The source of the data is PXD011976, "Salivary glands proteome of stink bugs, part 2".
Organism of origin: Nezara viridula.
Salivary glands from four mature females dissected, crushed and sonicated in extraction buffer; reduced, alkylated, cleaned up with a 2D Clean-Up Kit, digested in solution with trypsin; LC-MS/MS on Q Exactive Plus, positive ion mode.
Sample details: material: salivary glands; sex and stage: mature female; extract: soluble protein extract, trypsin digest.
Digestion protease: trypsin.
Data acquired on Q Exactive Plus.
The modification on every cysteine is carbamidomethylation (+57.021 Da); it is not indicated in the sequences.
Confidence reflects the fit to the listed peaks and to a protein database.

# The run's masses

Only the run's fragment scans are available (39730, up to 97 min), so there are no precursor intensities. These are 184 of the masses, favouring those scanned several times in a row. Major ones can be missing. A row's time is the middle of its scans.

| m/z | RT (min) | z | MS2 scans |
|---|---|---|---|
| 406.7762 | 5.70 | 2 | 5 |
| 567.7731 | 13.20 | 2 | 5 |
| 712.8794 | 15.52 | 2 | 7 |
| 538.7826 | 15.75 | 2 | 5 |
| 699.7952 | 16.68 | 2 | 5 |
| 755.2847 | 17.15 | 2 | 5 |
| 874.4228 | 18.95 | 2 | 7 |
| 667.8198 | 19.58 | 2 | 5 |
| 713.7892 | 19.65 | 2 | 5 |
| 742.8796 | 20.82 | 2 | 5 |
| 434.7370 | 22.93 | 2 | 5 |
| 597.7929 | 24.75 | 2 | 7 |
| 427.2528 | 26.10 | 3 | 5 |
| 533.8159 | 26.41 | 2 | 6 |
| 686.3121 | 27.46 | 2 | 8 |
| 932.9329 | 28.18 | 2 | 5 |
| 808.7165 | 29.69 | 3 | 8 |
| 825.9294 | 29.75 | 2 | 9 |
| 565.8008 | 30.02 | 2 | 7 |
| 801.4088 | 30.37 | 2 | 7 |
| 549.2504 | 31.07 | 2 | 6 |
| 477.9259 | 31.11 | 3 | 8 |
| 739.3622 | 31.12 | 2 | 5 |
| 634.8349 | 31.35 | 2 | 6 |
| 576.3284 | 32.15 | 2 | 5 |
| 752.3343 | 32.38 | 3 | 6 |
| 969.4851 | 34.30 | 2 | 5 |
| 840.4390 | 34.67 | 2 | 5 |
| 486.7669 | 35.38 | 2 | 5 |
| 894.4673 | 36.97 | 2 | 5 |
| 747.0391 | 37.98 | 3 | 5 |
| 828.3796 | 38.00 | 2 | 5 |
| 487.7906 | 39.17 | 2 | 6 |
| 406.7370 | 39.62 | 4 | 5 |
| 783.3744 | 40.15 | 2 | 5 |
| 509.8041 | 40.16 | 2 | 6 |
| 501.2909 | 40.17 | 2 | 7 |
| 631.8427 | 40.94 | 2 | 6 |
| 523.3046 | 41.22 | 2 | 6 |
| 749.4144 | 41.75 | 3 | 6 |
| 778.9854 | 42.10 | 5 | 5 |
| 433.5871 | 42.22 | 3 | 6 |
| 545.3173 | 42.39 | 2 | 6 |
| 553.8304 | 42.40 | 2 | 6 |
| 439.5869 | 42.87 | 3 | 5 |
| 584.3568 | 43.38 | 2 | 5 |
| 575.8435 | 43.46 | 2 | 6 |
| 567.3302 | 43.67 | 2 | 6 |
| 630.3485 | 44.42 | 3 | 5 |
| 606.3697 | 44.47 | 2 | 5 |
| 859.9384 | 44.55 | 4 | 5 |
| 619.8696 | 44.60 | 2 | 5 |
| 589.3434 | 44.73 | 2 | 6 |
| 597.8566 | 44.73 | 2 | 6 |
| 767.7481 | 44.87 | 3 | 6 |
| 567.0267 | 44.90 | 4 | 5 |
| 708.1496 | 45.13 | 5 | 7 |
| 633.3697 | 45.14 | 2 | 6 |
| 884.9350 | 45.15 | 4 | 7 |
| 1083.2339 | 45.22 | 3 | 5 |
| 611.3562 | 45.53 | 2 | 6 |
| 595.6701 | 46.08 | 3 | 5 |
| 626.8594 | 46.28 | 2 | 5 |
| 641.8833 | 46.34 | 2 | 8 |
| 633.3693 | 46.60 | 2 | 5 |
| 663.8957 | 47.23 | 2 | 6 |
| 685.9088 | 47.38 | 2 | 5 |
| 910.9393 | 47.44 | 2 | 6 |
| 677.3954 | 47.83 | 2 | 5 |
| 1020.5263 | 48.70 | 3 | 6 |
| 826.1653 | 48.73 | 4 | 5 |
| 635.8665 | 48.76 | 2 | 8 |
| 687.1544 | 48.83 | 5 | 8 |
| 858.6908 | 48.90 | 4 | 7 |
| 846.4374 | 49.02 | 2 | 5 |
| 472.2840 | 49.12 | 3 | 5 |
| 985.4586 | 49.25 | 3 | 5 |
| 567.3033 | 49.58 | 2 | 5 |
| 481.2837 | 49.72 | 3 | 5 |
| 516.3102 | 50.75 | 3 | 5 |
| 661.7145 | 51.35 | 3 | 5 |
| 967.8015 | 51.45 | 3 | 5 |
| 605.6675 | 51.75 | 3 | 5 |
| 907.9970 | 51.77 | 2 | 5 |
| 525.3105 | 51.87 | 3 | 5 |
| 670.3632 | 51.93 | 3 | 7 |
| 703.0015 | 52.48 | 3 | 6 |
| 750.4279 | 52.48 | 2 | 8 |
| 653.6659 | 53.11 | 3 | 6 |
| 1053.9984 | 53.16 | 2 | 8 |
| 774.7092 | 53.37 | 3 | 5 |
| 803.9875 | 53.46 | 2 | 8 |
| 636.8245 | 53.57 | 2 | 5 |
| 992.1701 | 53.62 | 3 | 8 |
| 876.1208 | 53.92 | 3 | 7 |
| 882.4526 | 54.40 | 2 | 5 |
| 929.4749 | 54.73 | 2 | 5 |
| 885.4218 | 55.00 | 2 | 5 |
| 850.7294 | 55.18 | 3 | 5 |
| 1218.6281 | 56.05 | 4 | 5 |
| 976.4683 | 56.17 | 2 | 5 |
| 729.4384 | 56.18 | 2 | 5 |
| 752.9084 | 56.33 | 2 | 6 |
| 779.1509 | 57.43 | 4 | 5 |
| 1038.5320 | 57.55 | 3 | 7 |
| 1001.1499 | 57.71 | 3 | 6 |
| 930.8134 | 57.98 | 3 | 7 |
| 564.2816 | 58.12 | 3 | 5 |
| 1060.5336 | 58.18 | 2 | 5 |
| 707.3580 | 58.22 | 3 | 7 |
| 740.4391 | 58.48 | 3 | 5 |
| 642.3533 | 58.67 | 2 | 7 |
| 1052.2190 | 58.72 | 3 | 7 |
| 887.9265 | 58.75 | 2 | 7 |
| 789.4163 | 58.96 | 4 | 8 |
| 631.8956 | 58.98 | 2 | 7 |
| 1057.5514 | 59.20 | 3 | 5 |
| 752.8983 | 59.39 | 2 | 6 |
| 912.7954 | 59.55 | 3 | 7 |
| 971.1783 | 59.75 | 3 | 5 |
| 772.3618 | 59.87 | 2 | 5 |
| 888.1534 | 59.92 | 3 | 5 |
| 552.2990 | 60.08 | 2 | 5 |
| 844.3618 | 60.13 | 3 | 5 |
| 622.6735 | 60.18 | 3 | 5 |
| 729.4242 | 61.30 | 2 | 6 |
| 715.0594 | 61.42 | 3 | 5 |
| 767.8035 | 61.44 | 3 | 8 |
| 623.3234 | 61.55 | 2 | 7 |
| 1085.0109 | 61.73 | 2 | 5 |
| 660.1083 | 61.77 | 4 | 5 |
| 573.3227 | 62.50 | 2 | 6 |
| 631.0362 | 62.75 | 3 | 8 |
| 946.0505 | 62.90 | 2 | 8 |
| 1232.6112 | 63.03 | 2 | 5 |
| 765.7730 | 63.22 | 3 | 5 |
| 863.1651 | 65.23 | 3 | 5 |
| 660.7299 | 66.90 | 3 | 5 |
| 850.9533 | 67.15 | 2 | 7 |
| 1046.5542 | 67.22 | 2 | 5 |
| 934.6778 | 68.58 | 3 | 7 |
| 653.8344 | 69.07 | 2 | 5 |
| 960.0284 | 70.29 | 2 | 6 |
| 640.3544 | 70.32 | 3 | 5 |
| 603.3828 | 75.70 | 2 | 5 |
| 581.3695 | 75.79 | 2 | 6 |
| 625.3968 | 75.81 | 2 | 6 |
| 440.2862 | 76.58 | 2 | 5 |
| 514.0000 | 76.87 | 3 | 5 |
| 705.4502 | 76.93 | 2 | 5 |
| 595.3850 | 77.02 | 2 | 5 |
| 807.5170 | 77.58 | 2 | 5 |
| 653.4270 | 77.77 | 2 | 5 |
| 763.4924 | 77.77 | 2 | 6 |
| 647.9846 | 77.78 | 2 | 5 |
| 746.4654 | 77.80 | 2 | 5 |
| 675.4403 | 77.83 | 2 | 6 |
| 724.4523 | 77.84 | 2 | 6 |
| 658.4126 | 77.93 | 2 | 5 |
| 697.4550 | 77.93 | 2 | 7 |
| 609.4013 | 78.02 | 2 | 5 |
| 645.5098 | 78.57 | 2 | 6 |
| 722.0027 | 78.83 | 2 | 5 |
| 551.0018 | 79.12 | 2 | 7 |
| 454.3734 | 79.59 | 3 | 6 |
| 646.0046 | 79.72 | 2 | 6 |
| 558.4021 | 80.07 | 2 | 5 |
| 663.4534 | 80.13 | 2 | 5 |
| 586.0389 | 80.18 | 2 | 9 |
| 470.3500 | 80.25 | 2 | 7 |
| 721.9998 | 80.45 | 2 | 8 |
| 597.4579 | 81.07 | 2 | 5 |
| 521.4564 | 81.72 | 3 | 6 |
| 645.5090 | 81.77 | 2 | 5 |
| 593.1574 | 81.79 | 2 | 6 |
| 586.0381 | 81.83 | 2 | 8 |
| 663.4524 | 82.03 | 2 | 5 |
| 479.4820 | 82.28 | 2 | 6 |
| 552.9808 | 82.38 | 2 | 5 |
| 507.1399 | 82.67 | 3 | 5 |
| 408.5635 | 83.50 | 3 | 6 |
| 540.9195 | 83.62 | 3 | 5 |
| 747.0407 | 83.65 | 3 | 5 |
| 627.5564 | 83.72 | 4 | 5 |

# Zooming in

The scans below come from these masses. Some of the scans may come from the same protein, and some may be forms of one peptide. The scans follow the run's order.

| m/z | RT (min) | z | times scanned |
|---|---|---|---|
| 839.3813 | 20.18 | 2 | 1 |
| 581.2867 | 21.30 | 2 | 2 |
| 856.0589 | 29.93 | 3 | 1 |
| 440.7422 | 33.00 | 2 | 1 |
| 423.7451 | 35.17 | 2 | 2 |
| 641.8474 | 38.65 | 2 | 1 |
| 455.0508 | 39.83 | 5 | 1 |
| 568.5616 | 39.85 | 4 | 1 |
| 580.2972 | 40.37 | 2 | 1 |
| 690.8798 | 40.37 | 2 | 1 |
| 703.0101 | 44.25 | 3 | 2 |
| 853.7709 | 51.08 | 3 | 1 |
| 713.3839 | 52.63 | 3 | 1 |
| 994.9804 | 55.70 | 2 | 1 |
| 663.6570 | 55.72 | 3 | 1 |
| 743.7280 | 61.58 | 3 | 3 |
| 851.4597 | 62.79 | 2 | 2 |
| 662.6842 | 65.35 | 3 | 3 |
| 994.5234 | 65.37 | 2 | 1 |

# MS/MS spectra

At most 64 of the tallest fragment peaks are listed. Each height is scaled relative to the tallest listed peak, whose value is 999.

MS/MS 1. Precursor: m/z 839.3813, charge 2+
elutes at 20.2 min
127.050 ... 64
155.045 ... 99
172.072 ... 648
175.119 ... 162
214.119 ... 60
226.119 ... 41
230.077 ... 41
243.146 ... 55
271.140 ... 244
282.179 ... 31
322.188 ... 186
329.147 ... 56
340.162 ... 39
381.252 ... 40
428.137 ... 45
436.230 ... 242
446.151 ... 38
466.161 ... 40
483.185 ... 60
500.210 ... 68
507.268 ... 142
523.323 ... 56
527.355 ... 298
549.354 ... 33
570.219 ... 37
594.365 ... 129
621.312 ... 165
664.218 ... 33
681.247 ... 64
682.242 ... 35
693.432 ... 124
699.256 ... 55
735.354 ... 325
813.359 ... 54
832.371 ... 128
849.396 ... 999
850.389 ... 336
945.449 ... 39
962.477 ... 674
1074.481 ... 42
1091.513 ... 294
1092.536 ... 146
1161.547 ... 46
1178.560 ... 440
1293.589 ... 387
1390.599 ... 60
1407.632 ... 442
Fragment matches:
175.12,y1 +R
322.19,y2 +F
436.23,y3 +N
507.27,y4 +A
621.31,y5 +N
735.35,y6 +N
849.40,y7 +N
962.48,y8 +I
1178.56,y10 +SE
1293.59,y11 +D
1407.63,y12 +N
172.07,b2 +GN
271.14,b3 +V
500.21,b5 +ND
832.37,y7-NH3
945.45,y8-NH3
1390.60,y12-NH3
155.05,b2-NH3
483.19,b5-NH3
570.22,b6-NH3
699.26,b7-NH3
243.15,a3
214.12,int. NV
230.08,int. ND
329.15,int. VND
446.15,int. NDSE
Proposed peptide: GNVNDSEINNNANFR
Confidence: 99%
Source protein: Phosphoglucomutase-2 (NEZAVI_LOCUS12138, A0A9P0HJ55)

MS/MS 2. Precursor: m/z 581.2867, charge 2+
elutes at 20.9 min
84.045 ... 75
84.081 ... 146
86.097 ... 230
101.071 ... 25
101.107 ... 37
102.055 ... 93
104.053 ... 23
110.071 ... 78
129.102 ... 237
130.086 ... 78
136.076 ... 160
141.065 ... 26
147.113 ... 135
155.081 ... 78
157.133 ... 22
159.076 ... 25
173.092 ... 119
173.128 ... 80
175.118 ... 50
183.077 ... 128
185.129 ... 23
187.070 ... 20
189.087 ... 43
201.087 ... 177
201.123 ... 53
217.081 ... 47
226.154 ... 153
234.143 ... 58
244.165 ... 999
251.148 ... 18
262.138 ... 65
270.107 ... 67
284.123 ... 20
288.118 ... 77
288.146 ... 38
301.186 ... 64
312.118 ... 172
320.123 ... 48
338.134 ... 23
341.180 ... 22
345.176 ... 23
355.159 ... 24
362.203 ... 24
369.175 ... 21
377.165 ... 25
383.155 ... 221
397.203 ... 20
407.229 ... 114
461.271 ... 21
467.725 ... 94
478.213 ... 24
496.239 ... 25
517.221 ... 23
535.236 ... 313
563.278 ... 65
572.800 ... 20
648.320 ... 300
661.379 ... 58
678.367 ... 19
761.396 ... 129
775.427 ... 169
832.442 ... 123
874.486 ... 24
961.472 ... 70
Fragment matches:
147.11,y1 +K
262.14,y2 +D
377.17,y3 +D
478.21,y4 +T
535.24,y5 +G
648.32,y6 +L
761.40,y7 +L
832.44,y8 +A
961.47,y9 +E
201.09,b2 +EA
129.10,y1-H2O
130.09,y1-NH3
517.22,y5-H2O
183.08,b2-H2O
312.12,b3-H2O
383.16,b4-H2O
496.24,b5-H2O
102.06,a1
173.09,a2
141.07,int. GT-H2O
157.13,int. AL-CO
159.08,int. GT
185.13,int. AL
189.09,int. TD-CO
217.08,int. TD
84.05,imm E-H2O
84.08,imm K-NH3
86.10,imm L/I
101.11,imm K
Proposed peptide: EAEALLGTDDK
Confidence: 99%
Source protein: Phosphoglucomutase-2 (NEZAVI_LOCUS12138, A0A9P0HJ55)
Probably mixed in: ADTVNSLVQSK (2+), giving b2 187.07, y2 234.14, b3 288.12, y3 362.20, y4 461.27, y7 775.43

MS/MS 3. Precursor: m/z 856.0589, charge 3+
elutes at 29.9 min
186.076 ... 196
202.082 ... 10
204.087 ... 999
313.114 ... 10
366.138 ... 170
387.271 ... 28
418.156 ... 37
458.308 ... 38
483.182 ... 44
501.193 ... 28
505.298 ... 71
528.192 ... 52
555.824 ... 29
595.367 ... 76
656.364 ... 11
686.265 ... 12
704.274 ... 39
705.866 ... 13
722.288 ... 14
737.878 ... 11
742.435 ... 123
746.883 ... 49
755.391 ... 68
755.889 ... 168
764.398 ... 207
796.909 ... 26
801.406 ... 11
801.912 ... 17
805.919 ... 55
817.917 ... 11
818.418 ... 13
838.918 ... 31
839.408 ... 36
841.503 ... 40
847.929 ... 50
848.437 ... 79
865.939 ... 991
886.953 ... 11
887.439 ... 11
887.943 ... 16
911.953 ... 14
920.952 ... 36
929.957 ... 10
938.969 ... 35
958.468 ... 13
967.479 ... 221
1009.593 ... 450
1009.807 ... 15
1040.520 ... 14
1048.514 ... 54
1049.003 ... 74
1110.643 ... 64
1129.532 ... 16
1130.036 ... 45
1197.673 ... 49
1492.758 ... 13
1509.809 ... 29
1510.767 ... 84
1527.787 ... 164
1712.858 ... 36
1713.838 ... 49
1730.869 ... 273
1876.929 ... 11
Fragment matches:
387.27,y3 +LVR
458.31,y4 +A
595.37,y5 +H
742.44,y6 +F
841.50,y7 +V
1009.59,y9 +PA
505.30,y9^2
1110.64,y10 +T
555.82,y10^2
1197.67,y11 +S
656.36,y12^2 +N
418.16,b4
313.11,b3-H2O
501.19,b5-H2O
186.08,ox HexNAc-H2O
204.09,ox HexNAc
366.14,ox HexHexNAc
528.19,ox Hex2HexNAc
764.40,Y0^2
865.94,Y1^2
938.97,Y1+Fuc^2
967.48,Y2^2
1129.53,Y4^2
1527.79,Y0
1730.87,Y1
1876.93,Y1+Fuc
202.08,int. SN
Proposed peptide: ESN[+1038.3751]STPAVFHALVR
Confidence: 90%
Source protein: Lipase domain-containing protein (NEZAVI_LOCUS15156, A0A9P0MWB9)

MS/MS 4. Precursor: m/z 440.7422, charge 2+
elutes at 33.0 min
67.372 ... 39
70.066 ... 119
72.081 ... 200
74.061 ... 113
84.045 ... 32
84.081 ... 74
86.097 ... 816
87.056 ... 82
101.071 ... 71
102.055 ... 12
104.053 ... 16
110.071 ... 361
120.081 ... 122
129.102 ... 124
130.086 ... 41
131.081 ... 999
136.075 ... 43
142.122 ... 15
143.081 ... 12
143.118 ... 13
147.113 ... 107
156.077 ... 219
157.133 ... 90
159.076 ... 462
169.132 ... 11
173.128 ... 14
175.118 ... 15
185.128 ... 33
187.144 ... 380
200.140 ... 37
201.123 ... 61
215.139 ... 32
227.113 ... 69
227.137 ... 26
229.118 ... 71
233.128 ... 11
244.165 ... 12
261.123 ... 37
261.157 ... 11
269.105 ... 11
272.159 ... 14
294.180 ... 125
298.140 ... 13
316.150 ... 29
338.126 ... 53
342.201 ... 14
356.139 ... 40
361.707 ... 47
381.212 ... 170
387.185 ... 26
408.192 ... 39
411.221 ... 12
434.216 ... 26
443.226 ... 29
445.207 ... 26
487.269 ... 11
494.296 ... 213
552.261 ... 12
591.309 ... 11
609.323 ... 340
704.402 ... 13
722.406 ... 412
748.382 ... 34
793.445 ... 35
Fragment matches:
147.11,y1 +K
294.18,y2 +F
381.21,y3 +S
494.30,y4 +L
609.32,y5 +D
722.41,y6 +L
361.71,y6^2
793.45,y7 +A
159.08,b2 +SA
272.16,b3 +L
387.19,b4 +D
129.10,y1-H2O
130.09,y1-NH3
591.31,y5-H2O
704.40,y6-H2O
131.08,a2
244.17,a3
157.13,int. AL-CO
173.13,int. LS-CO
185.13,int. AL
201.12,int. LS
229.12,int. LD
298.14,int. DLS-H2O
316.15,int. DLS
342.20,int. LDL
84.08,imm K-NH3
86.10,imm L/I
120.08,imm F
Proposed peptide: SALDLSFK
Confidence: 99%
Source protein: Phosphoglucomutase-2 (NEZAVI_LOCUS12138, A0A9P0HJ55)

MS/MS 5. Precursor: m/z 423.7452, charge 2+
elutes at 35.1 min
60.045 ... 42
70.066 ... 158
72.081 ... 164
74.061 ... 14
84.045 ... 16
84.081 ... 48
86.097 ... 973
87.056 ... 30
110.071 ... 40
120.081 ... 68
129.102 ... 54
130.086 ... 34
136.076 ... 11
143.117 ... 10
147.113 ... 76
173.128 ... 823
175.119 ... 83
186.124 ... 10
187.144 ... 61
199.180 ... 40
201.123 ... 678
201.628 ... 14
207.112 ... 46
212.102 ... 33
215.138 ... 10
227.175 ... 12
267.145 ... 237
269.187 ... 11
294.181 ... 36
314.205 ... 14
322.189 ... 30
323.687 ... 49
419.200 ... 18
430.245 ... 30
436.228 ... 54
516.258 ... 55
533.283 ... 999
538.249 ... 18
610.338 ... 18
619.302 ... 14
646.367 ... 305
Fragment matches:
175.12,y1 +R
322.19,y2 +F
436.23,y3 +N
533.28,y4 +P
267.15,y4^2
646.37,y5 +L
323.69,y5^2
201.12,b2 +SL
314.21,b3 +L
419.20,y3-NH3
516.26,y4-NH3
60.05,a1
173.13,a2
199.18,int. LL-CO
212.10,int. PN
227.18,int. LL
70.07,imm P
86.10,imm L/I
87.06,imm N
120.08,imm F
Proposed peptide: SLLPNFR
Confidence: 70%
Source protein: Lipase domain-containing protein (NEZAVI_LOCUS15156, A0A9P0MWB9), if the peptide is right

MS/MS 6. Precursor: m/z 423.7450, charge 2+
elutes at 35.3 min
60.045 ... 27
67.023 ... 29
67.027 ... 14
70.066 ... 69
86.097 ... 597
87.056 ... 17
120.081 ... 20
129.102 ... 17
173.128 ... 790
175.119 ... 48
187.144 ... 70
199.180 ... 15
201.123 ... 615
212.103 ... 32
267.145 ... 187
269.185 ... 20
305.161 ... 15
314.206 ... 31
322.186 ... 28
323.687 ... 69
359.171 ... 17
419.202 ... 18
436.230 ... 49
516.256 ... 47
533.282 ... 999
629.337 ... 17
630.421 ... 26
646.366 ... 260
Fragment matches:
175.12,y1 +R
322.19,y2 +F
436.23,y3 +N
533.28,y4 +P
267.15,y4^2
646.37,y5 +L
323.69,y5^2
201.12,b2 +SL
314.21,b3 +L
305.16,y2-NH3
419.20,y3-NH3
516.26,y4-NH3
629.34,y5-NH3
60.05,a1
173.13,a2
212.10,int. PN
359.17,int. PNF
70.07,imm P
86.10,imm L/I
87.06,imm N
120.08,imm F
Proposed peptide: SLLPNFR
Confidence: 85%
Source protein: Lipase domain-containing protein (NEZAVI_LOCUS15156, A0A9P0MWB9)

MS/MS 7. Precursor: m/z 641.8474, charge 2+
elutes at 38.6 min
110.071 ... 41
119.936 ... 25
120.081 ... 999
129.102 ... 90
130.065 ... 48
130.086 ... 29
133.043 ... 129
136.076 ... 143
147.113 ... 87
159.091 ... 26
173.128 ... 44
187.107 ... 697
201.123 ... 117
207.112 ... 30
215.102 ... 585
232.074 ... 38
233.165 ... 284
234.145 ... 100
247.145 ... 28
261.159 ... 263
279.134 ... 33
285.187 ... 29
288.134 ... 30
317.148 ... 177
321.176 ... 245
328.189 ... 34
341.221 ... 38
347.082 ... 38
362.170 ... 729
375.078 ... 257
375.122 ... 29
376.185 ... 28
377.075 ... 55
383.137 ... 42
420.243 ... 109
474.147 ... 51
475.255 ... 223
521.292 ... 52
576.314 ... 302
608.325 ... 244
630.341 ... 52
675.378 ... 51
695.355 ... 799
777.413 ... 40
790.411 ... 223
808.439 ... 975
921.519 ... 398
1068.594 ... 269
Fragment matches:
147.11,y1 +K
234.15,y2 +S
321.18,y3 +S
420.24,y4 +V
521.29,y5 +T
608.33,y6 +S
695.36,y7 +S
808.44,y8 +L
921.52,y9 +L
1068.59,y10 +F
215.10,b2 +DV
362.17,b3 +F
475.26,b4 +L
675.38,b6 +LS
129.10,y1-H2O
130.09,y1-NH3
187.11,a2
173.13,int. LS-CO
201.12,int. LS
233.17,int. FL-CO
247.15,int. VF
261.16,int. FL
120.08,imm F
Proposed peptide: DVFLLSSTVSSK
Confidence: 99%
Source protein: Phosphoglucomutase-2 (NEZAVI_LOCUS12138, A0A9P0HJ55)

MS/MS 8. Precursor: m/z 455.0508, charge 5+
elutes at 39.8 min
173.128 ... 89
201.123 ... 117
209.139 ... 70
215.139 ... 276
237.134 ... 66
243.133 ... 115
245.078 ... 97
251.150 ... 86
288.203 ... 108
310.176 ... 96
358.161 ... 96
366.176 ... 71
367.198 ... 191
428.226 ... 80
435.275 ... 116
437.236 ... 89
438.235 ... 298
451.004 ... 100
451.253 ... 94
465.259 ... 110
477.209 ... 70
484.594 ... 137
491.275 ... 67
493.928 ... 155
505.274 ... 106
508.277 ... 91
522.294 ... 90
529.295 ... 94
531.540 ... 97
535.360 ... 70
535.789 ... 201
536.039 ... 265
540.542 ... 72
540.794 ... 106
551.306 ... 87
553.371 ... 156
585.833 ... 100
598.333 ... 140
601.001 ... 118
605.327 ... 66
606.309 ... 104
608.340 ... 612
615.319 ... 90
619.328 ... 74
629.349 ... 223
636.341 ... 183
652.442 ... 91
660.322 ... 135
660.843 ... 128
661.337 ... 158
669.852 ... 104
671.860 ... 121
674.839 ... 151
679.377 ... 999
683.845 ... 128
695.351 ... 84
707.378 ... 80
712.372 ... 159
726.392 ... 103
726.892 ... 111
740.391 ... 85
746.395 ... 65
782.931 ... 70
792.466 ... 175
Fragment matches:
310.18,y2 +YK
367.20,y3 +G
438.24,y4 +A
608.34,y6 +GI
679.38,y7 +A
792.47,y8 +I
465.26,y9^2 +H
529.30,y11^2 +GA
585.83,y12^2 +L
629.35,y13^2 +S
726.39,y15^2 +GH
484.59,y15^3
782.93,y16^2 +L
522.29,y16^3
601.00,y18^3 +HV
243.13,b2 +LE
358.16,b3 +D
707.38,b6 +IHV
636.34,b12^2
671.86,b13^2 +A
740.39,b14^2 +H
493.93,b14^3
215.14,a2
173.13,int. SL-CO
201.12,int. SL
209.14,int. HV-CO
237.13,int. HV
245.08,int. ED
251.15,int. IH
366.18,int. DIH
726.89,y15^2 13C
Proposed peptide: LEDIHVLGHSLGAHIAGIAGYK
Confidence: 99%
Source protein: Lipase domain-containing protein (NEZAVI_LOCUS15156, A0A9P0MWB9)

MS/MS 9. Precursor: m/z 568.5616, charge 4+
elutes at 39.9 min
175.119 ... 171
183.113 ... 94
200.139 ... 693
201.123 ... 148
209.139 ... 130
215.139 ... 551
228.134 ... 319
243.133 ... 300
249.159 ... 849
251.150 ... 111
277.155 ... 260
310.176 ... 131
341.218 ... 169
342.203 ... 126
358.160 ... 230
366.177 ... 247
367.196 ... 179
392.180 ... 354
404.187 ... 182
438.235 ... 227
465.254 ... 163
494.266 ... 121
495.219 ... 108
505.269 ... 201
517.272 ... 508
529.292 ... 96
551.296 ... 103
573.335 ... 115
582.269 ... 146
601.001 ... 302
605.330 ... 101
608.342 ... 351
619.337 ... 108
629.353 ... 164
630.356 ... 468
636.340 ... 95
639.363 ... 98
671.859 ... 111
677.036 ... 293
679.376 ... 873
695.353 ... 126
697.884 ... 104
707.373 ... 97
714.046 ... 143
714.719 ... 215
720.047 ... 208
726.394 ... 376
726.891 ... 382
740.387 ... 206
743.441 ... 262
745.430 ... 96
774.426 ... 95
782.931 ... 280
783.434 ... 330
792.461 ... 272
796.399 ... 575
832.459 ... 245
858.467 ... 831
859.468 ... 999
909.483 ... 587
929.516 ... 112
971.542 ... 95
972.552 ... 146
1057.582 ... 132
The same neutral mass as scan 8, in a different charge state and at about the same time. Recurring here: that scan's y6, y7, y8, y11^2, y13^2, y15^2, y16^2 and y18^3.
Fragment matches:
310.18,y2 +YK
367.20,y3 +G
438.24,y4 +A
608.34,y6 +GI
679.38,y7 +A
792.46,y8 +I
929.52,y9 +H
1057.58,y11 +GA
529.29,y11^2
629.35,y13^2 +SL
697.88,y14^2 +H
726.39,y15^2 +G
782.93,y16^2 +L
601.00,y18^3 +HV
677.04,y20^3 +DI
720.05,y21^3 +E
243.13,b2 +LE
358.16,b3 +D
707.37,b6 +IHV
636.34,b12^2
671.86,b13^2 +A
740.39,b14^2 +H
832.46,b16^2 +IA
774.43,y16-NH3^2
859.47,b8-H2O
215.14,a2
183.11,int. SL-H2O
201.12,int. SL
251.15,int. IH
366.18,int. DIH
495.22,int. EDIH
726.89,y15^2 13C
783.43,y16^2 13C
Proposed peptide: LEDIHVLGHSLGAHIAGIAGYK
Confidence: 99%
Source protein: Lipase domain-containing protein (NEZAVI_LOCUS15156, A0A9P0MWB9)
Probably mixed in: YLDLILNDR (2+), giving y1 175.12, b2 277.16, b3 392.18, y3 404.19, b4 505.27, y4 517.27, y5 630.36, y6 743.44, y7 858.47

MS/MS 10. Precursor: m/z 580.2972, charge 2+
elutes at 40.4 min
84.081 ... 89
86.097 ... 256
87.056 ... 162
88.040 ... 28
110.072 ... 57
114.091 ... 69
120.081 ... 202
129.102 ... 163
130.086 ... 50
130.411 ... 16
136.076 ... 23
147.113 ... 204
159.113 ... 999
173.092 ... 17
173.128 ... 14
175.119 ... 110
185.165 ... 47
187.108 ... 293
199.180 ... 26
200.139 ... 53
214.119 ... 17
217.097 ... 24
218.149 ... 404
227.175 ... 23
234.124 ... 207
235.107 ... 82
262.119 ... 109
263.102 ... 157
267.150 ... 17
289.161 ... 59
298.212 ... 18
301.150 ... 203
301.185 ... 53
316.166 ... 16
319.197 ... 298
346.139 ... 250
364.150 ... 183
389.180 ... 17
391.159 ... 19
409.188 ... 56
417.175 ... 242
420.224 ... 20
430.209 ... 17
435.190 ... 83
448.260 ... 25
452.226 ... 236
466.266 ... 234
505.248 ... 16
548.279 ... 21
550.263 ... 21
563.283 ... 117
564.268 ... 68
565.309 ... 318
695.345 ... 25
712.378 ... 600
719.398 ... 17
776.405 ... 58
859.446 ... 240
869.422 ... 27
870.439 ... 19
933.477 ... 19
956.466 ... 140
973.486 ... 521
Fragment matches:
175.12,y1 +R
289.16,y2 +N
452.23,y3 +Y
565.31,y4 +L
712.38,y5 +F
859.45,y6 +F
973.49,y7 +N
187.11,b2 +SV
301.15,b3 +N
548.28,y4-NH3
695.35,y5-NH3
956.47,y7-NH3
430.21,b4-H2O
159.11,a2
214.12,int. VN
234.12,int. NF-CO
262.12,int. NF
409.19,int. NFF
86.10,imm L/I
87.06,imm N
120.08,imm F
136.08,imm Y
Proposed peptide: SVNFFLYNR
Confidence: 99%
Source protein: Lipase domain-containing protein (NEZAVI_LOCUS15156, A0A9P0MWB9)

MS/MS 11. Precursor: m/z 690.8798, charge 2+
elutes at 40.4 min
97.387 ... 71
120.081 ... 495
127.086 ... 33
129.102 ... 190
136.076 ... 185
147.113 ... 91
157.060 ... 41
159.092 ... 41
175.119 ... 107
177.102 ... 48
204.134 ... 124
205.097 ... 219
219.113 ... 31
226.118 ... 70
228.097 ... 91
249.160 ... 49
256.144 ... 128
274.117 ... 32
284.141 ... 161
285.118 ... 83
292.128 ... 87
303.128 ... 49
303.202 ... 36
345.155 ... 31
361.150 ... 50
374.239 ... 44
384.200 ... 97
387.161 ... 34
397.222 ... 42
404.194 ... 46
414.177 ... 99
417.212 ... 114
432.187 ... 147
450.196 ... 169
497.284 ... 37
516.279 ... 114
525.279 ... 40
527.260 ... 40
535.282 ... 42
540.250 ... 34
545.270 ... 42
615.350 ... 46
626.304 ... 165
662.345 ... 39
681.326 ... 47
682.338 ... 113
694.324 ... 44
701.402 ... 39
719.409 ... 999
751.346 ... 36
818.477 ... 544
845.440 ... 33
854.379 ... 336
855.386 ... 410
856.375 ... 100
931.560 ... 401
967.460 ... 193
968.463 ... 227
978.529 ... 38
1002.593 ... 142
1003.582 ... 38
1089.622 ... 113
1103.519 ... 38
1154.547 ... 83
Fragment matches:
147.11,y1 +K
204.13,y2 +G
303.20,y3 +V
374.24,y4 +A
719.41,y7 +PTF
818.48,y8 +V
931.56,y9 +I
1002.59,y10 +A
1089.62,y11 +S
205.10,b2 +FG
292.13,b3 +S
450.20,b5 +SA
662.35,b7 +IV
129.10,y1-H2O
701.40,y7-H2O
274.12,b3-H2O
361.15,b4-H2O
432.19,b5-H2O
545.27,b6-H2O
177.10,a2
219.11,int. FA
303.13,int. GSSA
417.21,int. PTFA
516.28,int. PTFAV
120.08,imm F
Proposed peptide: FGSSAIVPTFAVGK
Confidence: 99%
Source protein: TRUD domain-containing protein (NEZAVI_LOCUS1116, A0A9P0E4P8)

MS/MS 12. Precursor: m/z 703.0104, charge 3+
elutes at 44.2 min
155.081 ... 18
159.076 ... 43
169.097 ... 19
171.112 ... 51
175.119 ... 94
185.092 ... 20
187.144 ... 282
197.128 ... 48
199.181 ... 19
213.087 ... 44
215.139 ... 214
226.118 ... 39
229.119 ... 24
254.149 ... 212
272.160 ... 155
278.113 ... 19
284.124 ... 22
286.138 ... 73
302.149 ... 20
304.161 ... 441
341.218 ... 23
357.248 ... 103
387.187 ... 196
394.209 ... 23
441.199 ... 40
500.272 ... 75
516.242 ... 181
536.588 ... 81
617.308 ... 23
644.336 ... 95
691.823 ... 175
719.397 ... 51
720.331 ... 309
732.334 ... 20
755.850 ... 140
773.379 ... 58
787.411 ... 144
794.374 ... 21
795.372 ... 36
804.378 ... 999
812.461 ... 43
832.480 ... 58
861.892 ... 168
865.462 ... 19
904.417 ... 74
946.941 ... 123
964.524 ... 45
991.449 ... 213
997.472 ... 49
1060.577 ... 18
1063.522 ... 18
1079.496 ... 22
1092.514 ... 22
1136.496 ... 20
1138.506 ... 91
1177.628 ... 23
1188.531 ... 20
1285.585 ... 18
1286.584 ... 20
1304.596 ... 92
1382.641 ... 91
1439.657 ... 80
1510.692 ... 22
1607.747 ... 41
Fragment matches:
175.12,y1 +R
304.16,y2 +E
516.24,y4 +PD
644.34,y5 +K
773.38,y6 +E
904.42,y7 +M
991.45,y8 +S
1138.51,y9 +F
1285.59,y10 +F
1382.64,y11 +P
691.82,y11^2
1439.66,y12 +G
720.33,y12^2
1510.69,y13 +A
755.85,y13^2
1607.75,y14 +P
804.38,y14^2
861.89,y15^2 +D
946.94,y17^2 +GL
997.47,y18^2 +T
215.14,b2 +IT
272.16,b3 +G
500.27,b5 +LD
795.37,y14-H2O^2
197.13,b2-H2O
254.15,b3-H2O
187.14,a2
155.08,int. GP
159.08,int. TG
169.10,int. PA
171.11,int. GL
185.09,int. DP-CO
213.09,int. DP
226.12,int. PAG
229.12,int. LD
284.12,int. DPA
286.14,int. GLD
302.15,int. GPF
387.19,int. TGLD
617.31,int. PAGPFF
1286.58,y10 13C
Proposed peptide: ITGLDPAGPFFSMEKPDER
Confidence: 99%
Source protein: Lipase domain-containing protein (NEZAVI_LOCUS15156, A0A9P0MWB9)

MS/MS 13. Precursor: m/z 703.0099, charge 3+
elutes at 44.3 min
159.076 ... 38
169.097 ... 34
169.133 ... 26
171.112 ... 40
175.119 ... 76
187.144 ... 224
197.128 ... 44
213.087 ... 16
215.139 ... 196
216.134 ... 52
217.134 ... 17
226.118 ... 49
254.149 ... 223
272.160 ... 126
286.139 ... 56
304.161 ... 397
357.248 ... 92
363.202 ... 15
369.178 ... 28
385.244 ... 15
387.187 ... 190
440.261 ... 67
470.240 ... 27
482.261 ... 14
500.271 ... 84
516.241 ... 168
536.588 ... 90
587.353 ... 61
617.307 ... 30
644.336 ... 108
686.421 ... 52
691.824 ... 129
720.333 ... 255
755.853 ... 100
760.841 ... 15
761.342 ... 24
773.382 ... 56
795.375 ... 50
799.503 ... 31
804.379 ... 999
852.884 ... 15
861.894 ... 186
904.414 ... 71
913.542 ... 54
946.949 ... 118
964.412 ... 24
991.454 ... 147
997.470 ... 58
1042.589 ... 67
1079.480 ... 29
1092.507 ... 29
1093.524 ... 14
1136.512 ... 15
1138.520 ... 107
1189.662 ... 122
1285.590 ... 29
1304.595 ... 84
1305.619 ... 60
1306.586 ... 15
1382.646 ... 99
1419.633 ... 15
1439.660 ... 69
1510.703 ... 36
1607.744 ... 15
The same precursor as scan 12 and at about the same time. Recurring here: that scan's y12^2, y13, y13^2, y14, y14^2, y15^2, y17^2 and y18^2.
Fragment matches:
175.12,y1 +R
304.16,y2 +E
516.24,y4 +PD
644.34,y5 +K
773.38,y6 +E
904.41,y7 +M
991.45,y8 +S
1138.52,y9 +F
1285.59,y10 +F
1382.65,y11 +P
691.82,y11^2
1439.66,y12 +G
720.33,y12^2
1510.70,y13 +A
755.85,y13^2
1607.74,y14 +P
804.38,y14^2
861.89,y15^2 +D
946.95,y17^2 +GL
997.47,y18^2 +T
215.14,b2 +IT
272.16,b3 +G
385.24,b4 +L
500.27,b5 +D
795.38,y14-H2O^2
852.88,y15-H2O^2
197.13,b2-H2O
254.15,b3-H2O
482.26,b5-H2O
187.14,a2
357.25,a4
159.08,int. TG
169.10,int. PA
171.11,int. GL
213.09,int. DP
226.12,int. PAG
286.14,int. GLD
387.19,int. TGLD
470.24,int. PAGPF
617.31,int. PAGPFF
Proposed peptide: ITGLDPAGPFFSMEKPDER
Confidence: 99%
Source protein: Lipase domain-containing protein (NEZAVI_LOCUS15156, A0A9P0MWB9)

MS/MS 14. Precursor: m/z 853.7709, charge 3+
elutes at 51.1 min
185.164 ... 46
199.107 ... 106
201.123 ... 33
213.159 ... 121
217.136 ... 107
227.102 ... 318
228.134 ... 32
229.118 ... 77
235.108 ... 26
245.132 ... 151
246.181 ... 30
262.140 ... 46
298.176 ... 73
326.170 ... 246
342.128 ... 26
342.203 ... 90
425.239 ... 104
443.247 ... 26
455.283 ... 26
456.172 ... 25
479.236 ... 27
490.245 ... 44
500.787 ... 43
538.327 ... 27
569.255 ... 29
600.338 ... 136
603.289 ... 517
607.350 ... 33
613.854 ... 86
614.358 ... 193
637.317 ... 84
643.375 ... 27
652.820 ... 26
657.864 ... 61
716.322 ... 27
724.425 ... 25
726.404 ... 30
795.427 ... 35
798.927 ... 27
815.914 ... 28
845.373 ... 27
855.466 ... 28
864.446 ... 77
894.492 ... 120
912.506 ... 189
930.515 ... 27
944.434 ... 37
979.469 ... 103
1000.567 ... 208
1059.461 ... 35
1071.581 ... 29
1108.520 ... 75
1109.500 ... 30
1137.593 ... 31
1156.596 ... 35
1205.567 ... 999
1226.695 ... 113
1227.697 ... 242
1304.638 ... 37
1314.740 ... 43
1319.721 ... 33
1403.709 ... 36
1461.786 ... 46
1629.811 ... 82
Fragment matches:
262.14,y2 +DK
490.25,y4 +EV
637.32,y5 +F
864.45,y7 +NL
979.47,y8 +D
1108.52,y9 +E
1205.57,y10 +P
603.29,y10^2
1304.64,y11 +V
652.82,y11^2
1403.71,y12 +V
1629.81,y14 +PE
213.16,b2 +LV
342.20,b3 +E
455.28,b4 +L
643.38,b6 +TS
930.52,b9 +TSV
1156.60,b11 +PE
538.33,b5-H2O
726.40,b7-H2O
912.51,b9-H2O
185.16,a2
199.11,int. PE-CO
201.12,int. VE-CO
227.10,int. PE
228.13,int. NL
229.12,int. VE
326.17,int. VPE
342.13,int. PED
425.24,int. VPEV
443.25,int. VELT
456.17,int. PEDN
569.26,int. PEDNL
716.32,int. PEDNLF
Proposed peptide: LVELTSTSVPEVVPEDNLFEVDK
Confidence: 99%
Source protein: TRUD domain-containing protein (NEZAVI_LOCUS1116, A0A9P0E4P8)

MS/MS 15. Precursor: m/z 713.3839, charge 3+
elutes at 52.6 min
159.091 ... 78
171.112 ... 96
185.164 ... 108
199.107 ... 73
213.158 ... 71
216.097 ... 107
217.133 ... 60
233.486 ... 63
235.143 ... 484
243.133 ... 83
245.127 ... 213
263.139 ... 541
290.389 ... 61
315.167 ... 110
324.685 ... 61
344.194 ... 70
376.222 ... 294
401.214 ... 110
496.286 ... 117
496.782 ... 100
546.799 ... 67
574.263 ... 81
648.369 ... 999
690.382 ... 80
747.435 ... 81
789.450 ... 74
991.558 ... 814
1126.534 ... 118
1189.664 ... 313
Fragment matches:
648.37,y6
324.69,y6^2
747.44,y7 +V
991.56,y9 +PF
496.29,y9^2
546.80,y10^2 +T
1189.66,y11 +P
263.14,b2 +VY
376.22,b3 +L
690.38,b6 +VSQ
789.45,b7 +V
245.13,b2-H2O
235.14,a2
171.11,int. PT-CO
185.16,int. LV-CO
199.11,int. PT
213.16,int. LV
216.10,int. SQ
315.17,int. VSQ
344.19,int. PFV
401.21,int. VPFG
Proposed peptide: VYLVSQVCPTPFVPFGVTK
Confidence: 99%
Source protein: Phosphoglucomutase-2 (NEZAVI_LOCUS12138, A0A9P0HJ55)

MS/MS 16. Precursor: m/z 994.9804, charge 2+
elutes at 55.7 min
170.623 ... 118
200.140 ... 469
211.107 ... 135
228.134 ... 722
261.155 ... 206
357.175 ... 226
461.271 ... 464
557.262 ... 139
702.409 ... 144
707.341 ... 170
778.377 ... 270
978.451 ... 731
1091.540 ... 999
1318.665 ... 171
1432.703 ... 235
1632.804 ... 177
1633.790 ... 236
Fragment matches:
261.16,y2 +NK
461.27,y4 +SL
707.34,y6 +MD
778.38,y7 +A
978.45,y9 +EA
1091.54,y10 +I
1318.67,y12 +NI
1432.70,y13 +N
1632.80,y15 +AE
228.13,b2 +NL
357.18,b3 +E
557.26,b5 +AE
211.11,b2-NH3
200.14,a2
Proposed peptide: NLEAENNIIEAAMDSLNK
Confidence: 99%
Source protein: TRUD domain-containing protein (NEZAVI_LOCUS1116, A0A9P0E4P8)

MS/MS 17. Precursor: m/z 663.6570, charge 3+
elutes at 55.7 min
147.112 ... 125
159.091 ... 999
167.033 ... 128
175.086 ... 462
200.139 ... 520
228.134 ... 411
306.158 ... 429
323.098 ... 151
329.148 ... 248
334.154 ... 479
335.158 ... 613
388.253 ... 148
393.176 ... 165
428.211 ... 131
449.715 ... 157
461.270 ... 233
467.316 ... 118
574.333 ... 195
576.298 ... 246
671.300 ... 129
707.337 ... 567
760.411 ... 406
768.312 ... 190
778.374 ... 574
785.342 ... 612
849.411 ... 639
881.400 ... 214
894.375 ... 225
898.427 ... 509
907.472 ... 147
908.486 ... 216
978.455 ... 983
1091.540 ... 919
The same neutral mass as scan 16, in a different charge state and at about the same time. Shared peaks include scan 16's b2, y4, y6, y7, y9 and y10.
Fragment matches:
147.11,y1 +K
461.27,y4 +SLN
576.30,y5 +D
707.34,y6 +M
778.37,y7 +A
849.41,y8 +A
978.46,y9 +E
1091.54,y10 +I
228.13,b2 +NL
428.21,b4 +EA
671.30,b6 +EN
785.34,b7 +N
898.43,b8 +I
768.31,b7-NH3
881.40,b8-NH3
200.14,a2
Proposed peptide: NLEAENNIIEAAMDSLNK
Confidence: 99%
Source protein: TRUD domain-containing protein (NEZAVI_LOCUS1116, A0A9P0E4P8)

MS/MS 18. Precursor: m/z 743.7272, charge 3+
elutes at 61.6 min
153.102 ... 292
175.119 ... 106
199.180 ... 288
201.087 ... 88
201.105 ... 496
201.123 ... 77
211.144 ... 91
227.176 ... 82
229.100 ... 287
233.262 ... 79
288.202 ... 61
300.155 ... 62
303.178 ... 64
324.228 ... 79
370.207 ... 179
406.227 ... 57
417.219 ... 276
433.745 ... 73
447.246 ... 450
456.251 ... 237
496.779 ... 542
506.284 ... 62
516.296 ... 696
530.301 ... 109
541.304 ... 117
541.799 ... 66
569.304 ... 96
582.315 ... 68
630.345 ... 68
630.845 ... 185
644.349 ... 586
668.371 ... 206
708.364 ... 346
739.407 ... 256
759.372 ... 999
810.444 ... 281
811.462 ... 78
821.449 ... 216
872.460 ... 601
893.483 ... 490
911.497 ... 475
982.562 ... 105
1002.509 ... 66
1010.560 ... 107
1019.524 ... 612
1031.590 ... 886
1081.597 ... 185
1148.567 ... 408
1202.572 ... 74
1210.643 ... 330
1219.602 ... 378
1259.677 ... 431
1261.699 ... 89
Fragment matches:
175.12,y1 +R
303.18,y2 +Q
417.22,y3 +N
530.30,y4 +L
644.35,y5 +N
759.37,y6 +D
872.46,y7 +L
1019.52,y8 +F
1148.57,y9 +E
1219.60,y10 +A
569.30,b5
668.37,b6 +V
739.41,b7 +A
370.21,b7^2
810.44,b8 +A
911.50,b9 +T
456.25,b9^2
1010.56,b10 +V
1081.60,b11 +A
541.30,b11^2
1210.64,b12 +E
1202.57,y10-NH3
893.48,b9-H2O
447.25,b9-H2O^2
496.78,b10-H2O^2
982.56,a10
201.09,int. AE
201.12,int. TV
300.16,int. EVA
Proposed peptide: SRVPEVAATVAEFLDNLNQR
Confidence: 99%
Source protein: Lipase domain-containing protein (NEZAVI_LOCUS15156, A0A9P0MWB9)

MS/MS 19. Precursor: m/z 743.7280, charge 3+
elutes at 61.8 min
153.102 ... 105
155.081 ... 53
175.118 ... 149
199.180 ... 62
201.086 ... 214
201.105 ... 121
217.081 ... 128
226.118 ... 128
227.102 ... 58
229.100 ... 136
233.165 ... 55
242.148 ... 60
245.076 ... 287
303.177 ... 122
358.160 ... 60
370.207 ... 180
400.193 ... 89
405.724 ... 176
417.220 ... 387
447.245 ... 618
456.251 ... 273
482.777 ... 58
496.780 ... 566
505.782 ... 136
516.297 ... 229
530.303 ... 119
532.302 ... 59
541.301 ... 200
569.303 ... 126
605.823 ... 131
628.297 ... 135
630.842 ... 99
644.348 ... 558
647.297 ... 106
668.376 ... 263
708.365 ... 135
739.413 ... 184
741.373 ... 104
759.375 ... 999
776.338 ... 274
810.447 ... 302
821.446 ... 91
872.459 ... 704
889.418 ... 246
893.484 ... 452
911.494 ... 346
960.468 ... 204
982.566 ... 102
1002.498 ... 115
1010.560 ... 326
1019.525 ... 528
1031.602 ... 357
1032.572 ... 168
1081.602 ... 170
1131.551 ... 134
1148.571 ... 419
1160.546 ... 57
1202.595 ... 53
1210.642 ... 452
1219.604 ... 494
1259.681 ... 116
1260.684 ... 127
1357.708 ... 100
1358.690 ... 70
Same precursor as scan 18 and at about the same time. The peaks in common include scan 18's y3, y4, y5, y6, y7, y8, y9 and y10.
Fragment matches:
175.12,y1 +R
303.18,y2 +Q
417.22,y3 +N
530.30,y4 +L
644.35,y5 +N
759.38,y6 +D
872.46,y7 +L
1019.53,y8 +F
1148.57,y9 +E
1219.60,y10 +A
569.30,b5
668.38,b6 +V
739.41,b7 +A
370.21,b7^2
810.45,b8 +A
405.72,b8^2
911.49,b9 +T
456.25,b9^2
1010.56,b10 +V
505.78,b10^2
1081.60,b11 +A
541.30,b11^2
1210.64,b12 +E
605.82,b12^2
1357.71,b13 +F
400.19,y3-NH3
1002.50,y8-NH3
1131.55,y9-NH3
893.48,b9-H2O
447.25,b9-H2O^2
496.78,b10-H2O^2
532.30,b11-H2O^2
982.57,a10
201.09,int. AE
227.10,int. PE
242.15,int. VAA
Proposed peptide: SRVPEVAATVAEFLDNLNQR
Confidence: 99%
Source protein: Lipase domain-containing protein (NEZAVI_LOCUS15156, A0A9P0MWB9)
Probably mixed in: DELQAALEEAEAALEQEENK (3+), giving b2 245.08, b3 358.16, b6 628.30, y5 647.30, b7 741.37, y6 776.34, y8 960.47, y10 1160.55

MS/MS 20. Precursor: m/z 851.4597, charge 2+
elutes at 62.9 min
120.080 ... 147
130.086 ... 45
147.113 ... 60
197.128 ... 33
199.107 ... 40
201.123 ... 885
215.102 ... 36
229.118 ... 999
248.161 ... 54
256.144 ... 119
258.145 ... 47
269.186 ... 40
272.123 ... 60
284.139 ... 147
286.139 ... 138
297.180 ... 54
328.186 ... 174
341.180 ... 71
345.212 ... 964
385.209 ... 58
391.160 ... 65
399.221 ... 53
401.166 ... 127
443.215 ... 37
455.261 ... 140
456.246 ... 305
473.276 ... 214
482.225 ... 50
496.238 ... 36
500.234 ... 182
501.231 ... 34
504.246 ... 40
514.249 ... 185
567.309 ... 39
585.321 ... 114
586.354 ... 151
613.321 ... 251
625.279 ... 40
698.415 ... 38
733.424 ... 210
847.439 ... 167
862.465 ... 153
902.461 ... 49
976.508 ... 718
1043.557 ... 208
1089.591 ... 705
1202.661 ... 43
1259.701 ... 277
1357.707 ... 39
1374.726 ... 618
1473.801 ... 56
Fragment matches:
147.11,y1 +K
248.16,y2 +T
345.21,y3 +P
473.28,y4 +Q
586.35,y5 +I
733.42,y6 +F
862.47,y7 +E
976.51,y8 +N
1089.59,y9 +I
1202.66,y10 +L
1259.70,y11 +G
1374.73,y12 +D
1473.80,y13 +V
229.12,b2 +DL
328.19,b3 +V
443.22,b4 +D
500.23,b5 +G
613.32,b6 +L
1357.71,b12
130.09,y1-NH3
455.26,y4-H2O
456.25,y4-NH3
482.23,b5-H2O
201.12,a2
585.32,a6
199.11,int. PT
215.10,int. VD
272.12,int. VDG
286.14,int. DGL
385.21,int. LVDG
391.16,int. NEF
399.22,int. DGLI
504.25,int. INEF
120.08,imm F
Proposed peptide: DLVDGLINEFIQPTK
Confidence: 99%
Source protein: Phosphoglucomutase-2 (NEZAVI_LOCUS12138, A0A9P0HJ55)

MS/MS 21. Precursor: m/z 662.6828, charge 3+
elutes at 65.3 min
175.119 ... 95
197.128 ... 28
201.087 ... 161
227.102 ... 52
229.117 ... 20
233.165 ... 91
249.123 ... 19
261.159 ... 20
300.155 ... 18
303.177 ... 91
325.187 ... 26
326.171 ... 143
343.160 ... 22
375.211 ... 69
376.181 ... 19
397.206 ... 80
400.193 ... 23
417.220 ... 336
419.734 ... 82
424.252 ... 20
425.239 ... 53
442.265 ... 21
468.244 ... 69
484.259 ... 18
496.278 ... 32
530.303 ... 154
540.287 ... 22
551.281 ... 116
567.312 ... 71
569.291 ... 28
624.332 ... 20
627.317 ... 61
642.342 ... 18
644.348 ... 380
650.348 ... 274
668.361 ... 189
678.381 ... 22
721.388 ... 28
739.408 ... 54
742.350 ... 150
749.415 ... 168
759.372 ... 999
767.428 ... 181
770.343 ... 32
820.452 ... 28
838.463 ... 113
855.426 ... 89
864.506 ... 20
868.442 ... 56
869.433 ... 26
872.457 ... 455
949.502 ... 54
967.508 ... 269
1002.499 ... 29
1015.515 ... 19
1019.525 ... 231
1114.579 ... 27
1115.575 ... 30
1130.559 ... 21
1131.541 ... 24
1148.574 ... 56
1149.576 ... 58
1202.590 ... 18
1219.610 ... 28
Relative to scan 18, this peptide measures about 243.13 Da lighter. Shared peaks include scan 18's y3, y4, y5, y6, y7, y8, y9 and y10. Moved by the same mass: scan 18's b5 to 326.17 (b3 here), b6 to 425.24 (b4 here), b7 to 496.28 (b5 here), b8 to 567.31 (b6 here), b9 to 668.36 (b7 here).
Fragment matches:
175.12,y1 +R
303.18,y2 +Q
417.22,y3 +N
530.30,y4 +L
644.35,y5 +N
759.37,y6 +D
872.46,y7 +L
1019.53,y8 +F
1148.57,y9 +E
1219.61,y10 +A
197.13,b2 +VP
326.17,b3 +E
425.24,b4 +V
496.28,b5 +A
567.31,b6 +A
668.36,b7 +T
767.43,b8 +V
838.46,b9 +A
967.51,b10 +E
1114.58,b11 +F
400.19,y3-NH3
627.32,y5-NH3
742.35,y6-NH3
855.43,y7-NH3
1002.50,y8-NH3
1130.56,y9-H2O
1131.54,y9-NH3
1202.59,y10-NH3
650.35,b7-H2O
749.42,b8-H2O
820.45,b9-H2O
949.50,b10-H2O
201.09,int. AE
227.10,int. PE
229.12,int. EV
233.17,int. FL-CO
261.16,int. FL
300.16,int. EVA
343.16,int. LDN
397.21,int. PEVA
468.24,int. PEVAA
569.29,int. PEVAAT
1115.58,b11 13C
1149.58,y9 13C
Proposed peptide: VPEVAATVAEFLDNLNQR
Confidence: 98%
Source protein: Lipase domain-containing protein (NEZAVI_LOCUS15156, A0A9P0MWB9)

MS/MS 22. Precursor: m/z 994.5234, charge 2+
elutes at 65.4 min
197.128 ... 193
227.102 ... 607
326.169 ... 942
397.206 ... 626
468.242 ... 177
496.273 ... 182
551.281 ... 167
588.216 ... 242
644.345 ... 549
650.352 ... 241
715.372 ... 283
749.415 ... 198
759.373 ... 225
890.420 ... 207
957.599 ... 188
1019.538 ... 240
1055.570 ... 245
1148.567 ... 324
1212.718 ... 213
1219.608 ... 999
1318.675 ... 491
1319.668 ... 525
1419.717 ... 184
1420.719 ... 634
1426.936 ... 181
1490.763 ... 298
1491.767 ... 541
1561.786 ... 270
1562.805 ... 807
Fragment matches:
644.35,y5
759.37,y6 +D
1019.54,y8 +FL
1148.57,y9 +E
1219.61,y10 +A
1318.68,y11 +V
1419.72,y12 +T
1490.76,y13 +A
1561.79,y14 +A
197.13,b2 +VP
326.17,b3 +E
496.27,b5 +VA
650.35,b7-H2O
749.42,b8-H2O
227.10,int. PE
397.21,int. PEVA
468.24,int. PEVAA
1319.67,y11 13C
1420.72,y12 13C
1491.77,y13 13C
Proposed peptide: VPEVAATVAEFLDNLNQR at M+2
Confidence: 99%
Source protein: Lipase domain-containing protein (NEZAVI_LOCUS15156, A0A9P0MWB9)

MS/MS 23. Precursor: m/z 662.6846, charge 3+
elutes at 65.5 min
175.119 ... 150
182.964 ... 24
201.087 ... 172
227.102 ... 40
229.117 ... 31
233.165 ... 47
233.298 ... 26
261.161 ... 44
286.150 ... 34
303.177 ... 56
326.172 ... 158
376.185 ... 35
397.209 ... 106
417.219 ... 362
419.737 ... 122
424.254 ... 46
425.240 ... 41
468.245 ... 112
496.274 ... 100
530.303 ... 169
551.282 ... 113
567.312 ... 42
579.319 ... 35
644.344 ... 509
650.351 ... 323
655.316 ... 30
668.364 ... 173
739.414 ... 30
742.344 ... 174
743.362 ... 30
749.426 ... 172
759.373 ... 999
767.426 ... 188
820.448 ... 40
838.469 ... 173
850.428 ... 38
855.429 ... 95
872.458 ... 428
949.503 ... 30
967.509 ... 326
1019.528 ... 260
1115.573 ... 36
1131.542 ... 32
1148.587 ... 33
The same precursor as scan 21 and at about the same time. Recurring here: that scan's y1, y2, y3, y4, y5, y6, y7 and y8.
Fragment matches:
175.12,y1 +R
303.18,y2 +Q
417.22,y3 +N
530.30,y4 +L
644.34,y5 +N
759.37,y6 +D
872.46,y7 +L
1019.53,y8 +F
326.17,b3 +VPE
425.24,b4 +V
496.27,b5 +A
567.31,b6 +A
668.36,b7 +T
767.43,b8 +V
838.47,b9 +A
967.51,b10 +E
286.15,y2-NH3
742.34,y6-NH3
855.43,y7-NH3
1131.54,y9-NH3
650.35,b7-H2O
749.43,b8-H2O
820.45,b9-H2O
949.50,b10-H2O
201.09,int. AE
227.10,int. PE
229.12,int. EV
233.17,int. FL-CO
261.16,int. FL
376.19,int. FLD
397.21,int. PEVA
468.25,int. PEVAA
Proposed peptide: VPEVAATVAEFLDNLNQR
Confidence: 90%
Source protein: Lipase domain-containing protein (NEZAVI_LOCUS15156, A0A9P0MWB9)

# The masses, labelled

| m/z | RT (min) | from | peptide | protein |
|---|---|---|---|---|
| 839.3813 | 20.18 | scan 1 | GNVNDSEINNNANFR | Phosphoglucomutase-2 (A0A9P0HJ55) |
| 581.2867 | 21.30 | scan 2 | EAEALLGTDDK | Phosphoglucomutase-2 (A0A9P0HJ55) |
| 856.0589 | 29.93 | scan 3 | ESN[+1038.3751]STPAVFHALVR | Lipase domain-containing protein (A0A9P0MWB9) |
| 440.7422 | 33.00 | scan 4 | SALDLSFK | Phosphoglucomutase-2 (A0A9P0HJ55) |
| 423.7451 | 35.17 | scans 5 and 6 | SLLPNFR | Lipase domain-containing protein (A0A9P0MWB9) |
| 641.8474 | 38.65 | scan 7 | DVFLLSSTVSSK | Phosphoglucomutase-2 (A0A9P0HJ55) |
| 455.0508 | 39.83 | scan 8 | LEDIHVLGHSLGAHIAGIAGYK | Lipase domain-containing protein (A0A9P0MWB9) |
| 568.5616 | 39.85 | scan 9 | LEDIHVLGHSLGAHIAGIAGYK | Lipase domain-containing protein (A0A9P0MWB9) |
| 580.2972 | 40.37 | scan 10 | SVNFFLYNR | Lipase domain-containing protein (A0A9P0MWB9) |
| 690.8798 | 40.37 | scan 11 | FGSSAIVPTFAVGK | TRUD domain-containing protein (A0A9P0E4P8) |
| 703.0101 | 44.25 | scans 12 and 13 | ITGLDPAGPFFSMEKPDER | Lipase domain-containing protein (A0A9P0MWB9) |
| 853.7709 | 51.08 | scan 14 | LVELTSTSVPEVVPEDNLFEVDK | TRUD domain-containing protein (A0A9P0E4P8) |
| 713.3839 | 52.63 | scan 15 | VYLVSQVCPTPFVPFGVTK | Phosphoglucomutase-2 (A0A9P0HJ55) |
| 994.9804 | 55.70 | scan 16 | NLEAENNIIEAAMDSLNK | TRUD domain-containing protein (A0A9P0E4P8) |
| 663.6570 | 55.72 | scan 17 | NLEAENNIIEAAMDSLNK | TRUD domain-containing protein (A0A9P0E4P8) |
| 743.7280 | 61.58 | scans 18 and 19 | SRVPEVAATVAEFLDNLNQR | Lipase domain-containing protein (A0A9P0MWB9) |
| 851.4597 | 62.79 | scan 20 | DLVDGLINEFIQPTK | Phosphoglucomutase-2 (A0A9P0HJ55) |
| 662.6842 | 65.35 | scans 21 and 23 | VPEVAATVAEFLDNLNQR | Lipase domain-containing protein (A0A9P0MWB9) |
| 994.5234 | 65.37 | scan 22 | VPEVAATVAEFLDNLNQR at M+2 | Lipase domain-containing protein (A0A9P0MWB9) |

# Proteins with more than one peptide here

- Scans 1, 2, 4, 7, 15 and 20: 6 peptides of Phosphoglucomutase-2 (NEZAVI_LOCUS12138, A0A9P0HJ55). These scans cover residues 31-41, 124-142, 225-239, 291-298, 360-371 and 582-596 of its 604 residues.
- Scans 3, 6, 8, 9, 10, 12, 13, 18, 19, 21, 22 and 23: 7 peptides of Lipase domain-containing protein (NEZAVI_LOCUS15156, A0A9P0MWB9). These scans cover residues 74-96, 99-105, 161-180, 185-206 and 215-233 of its 285 residues. Scan 5 may belong here too.
- Scans 11, 14, 16 and 17: 3 peptides of TRUD domain-containing protein (NEZAVI_LOCUS1116, A0A9P0E4P8). These scans cover residues 97-119, 295-312 and 324-337 of its 668 residues.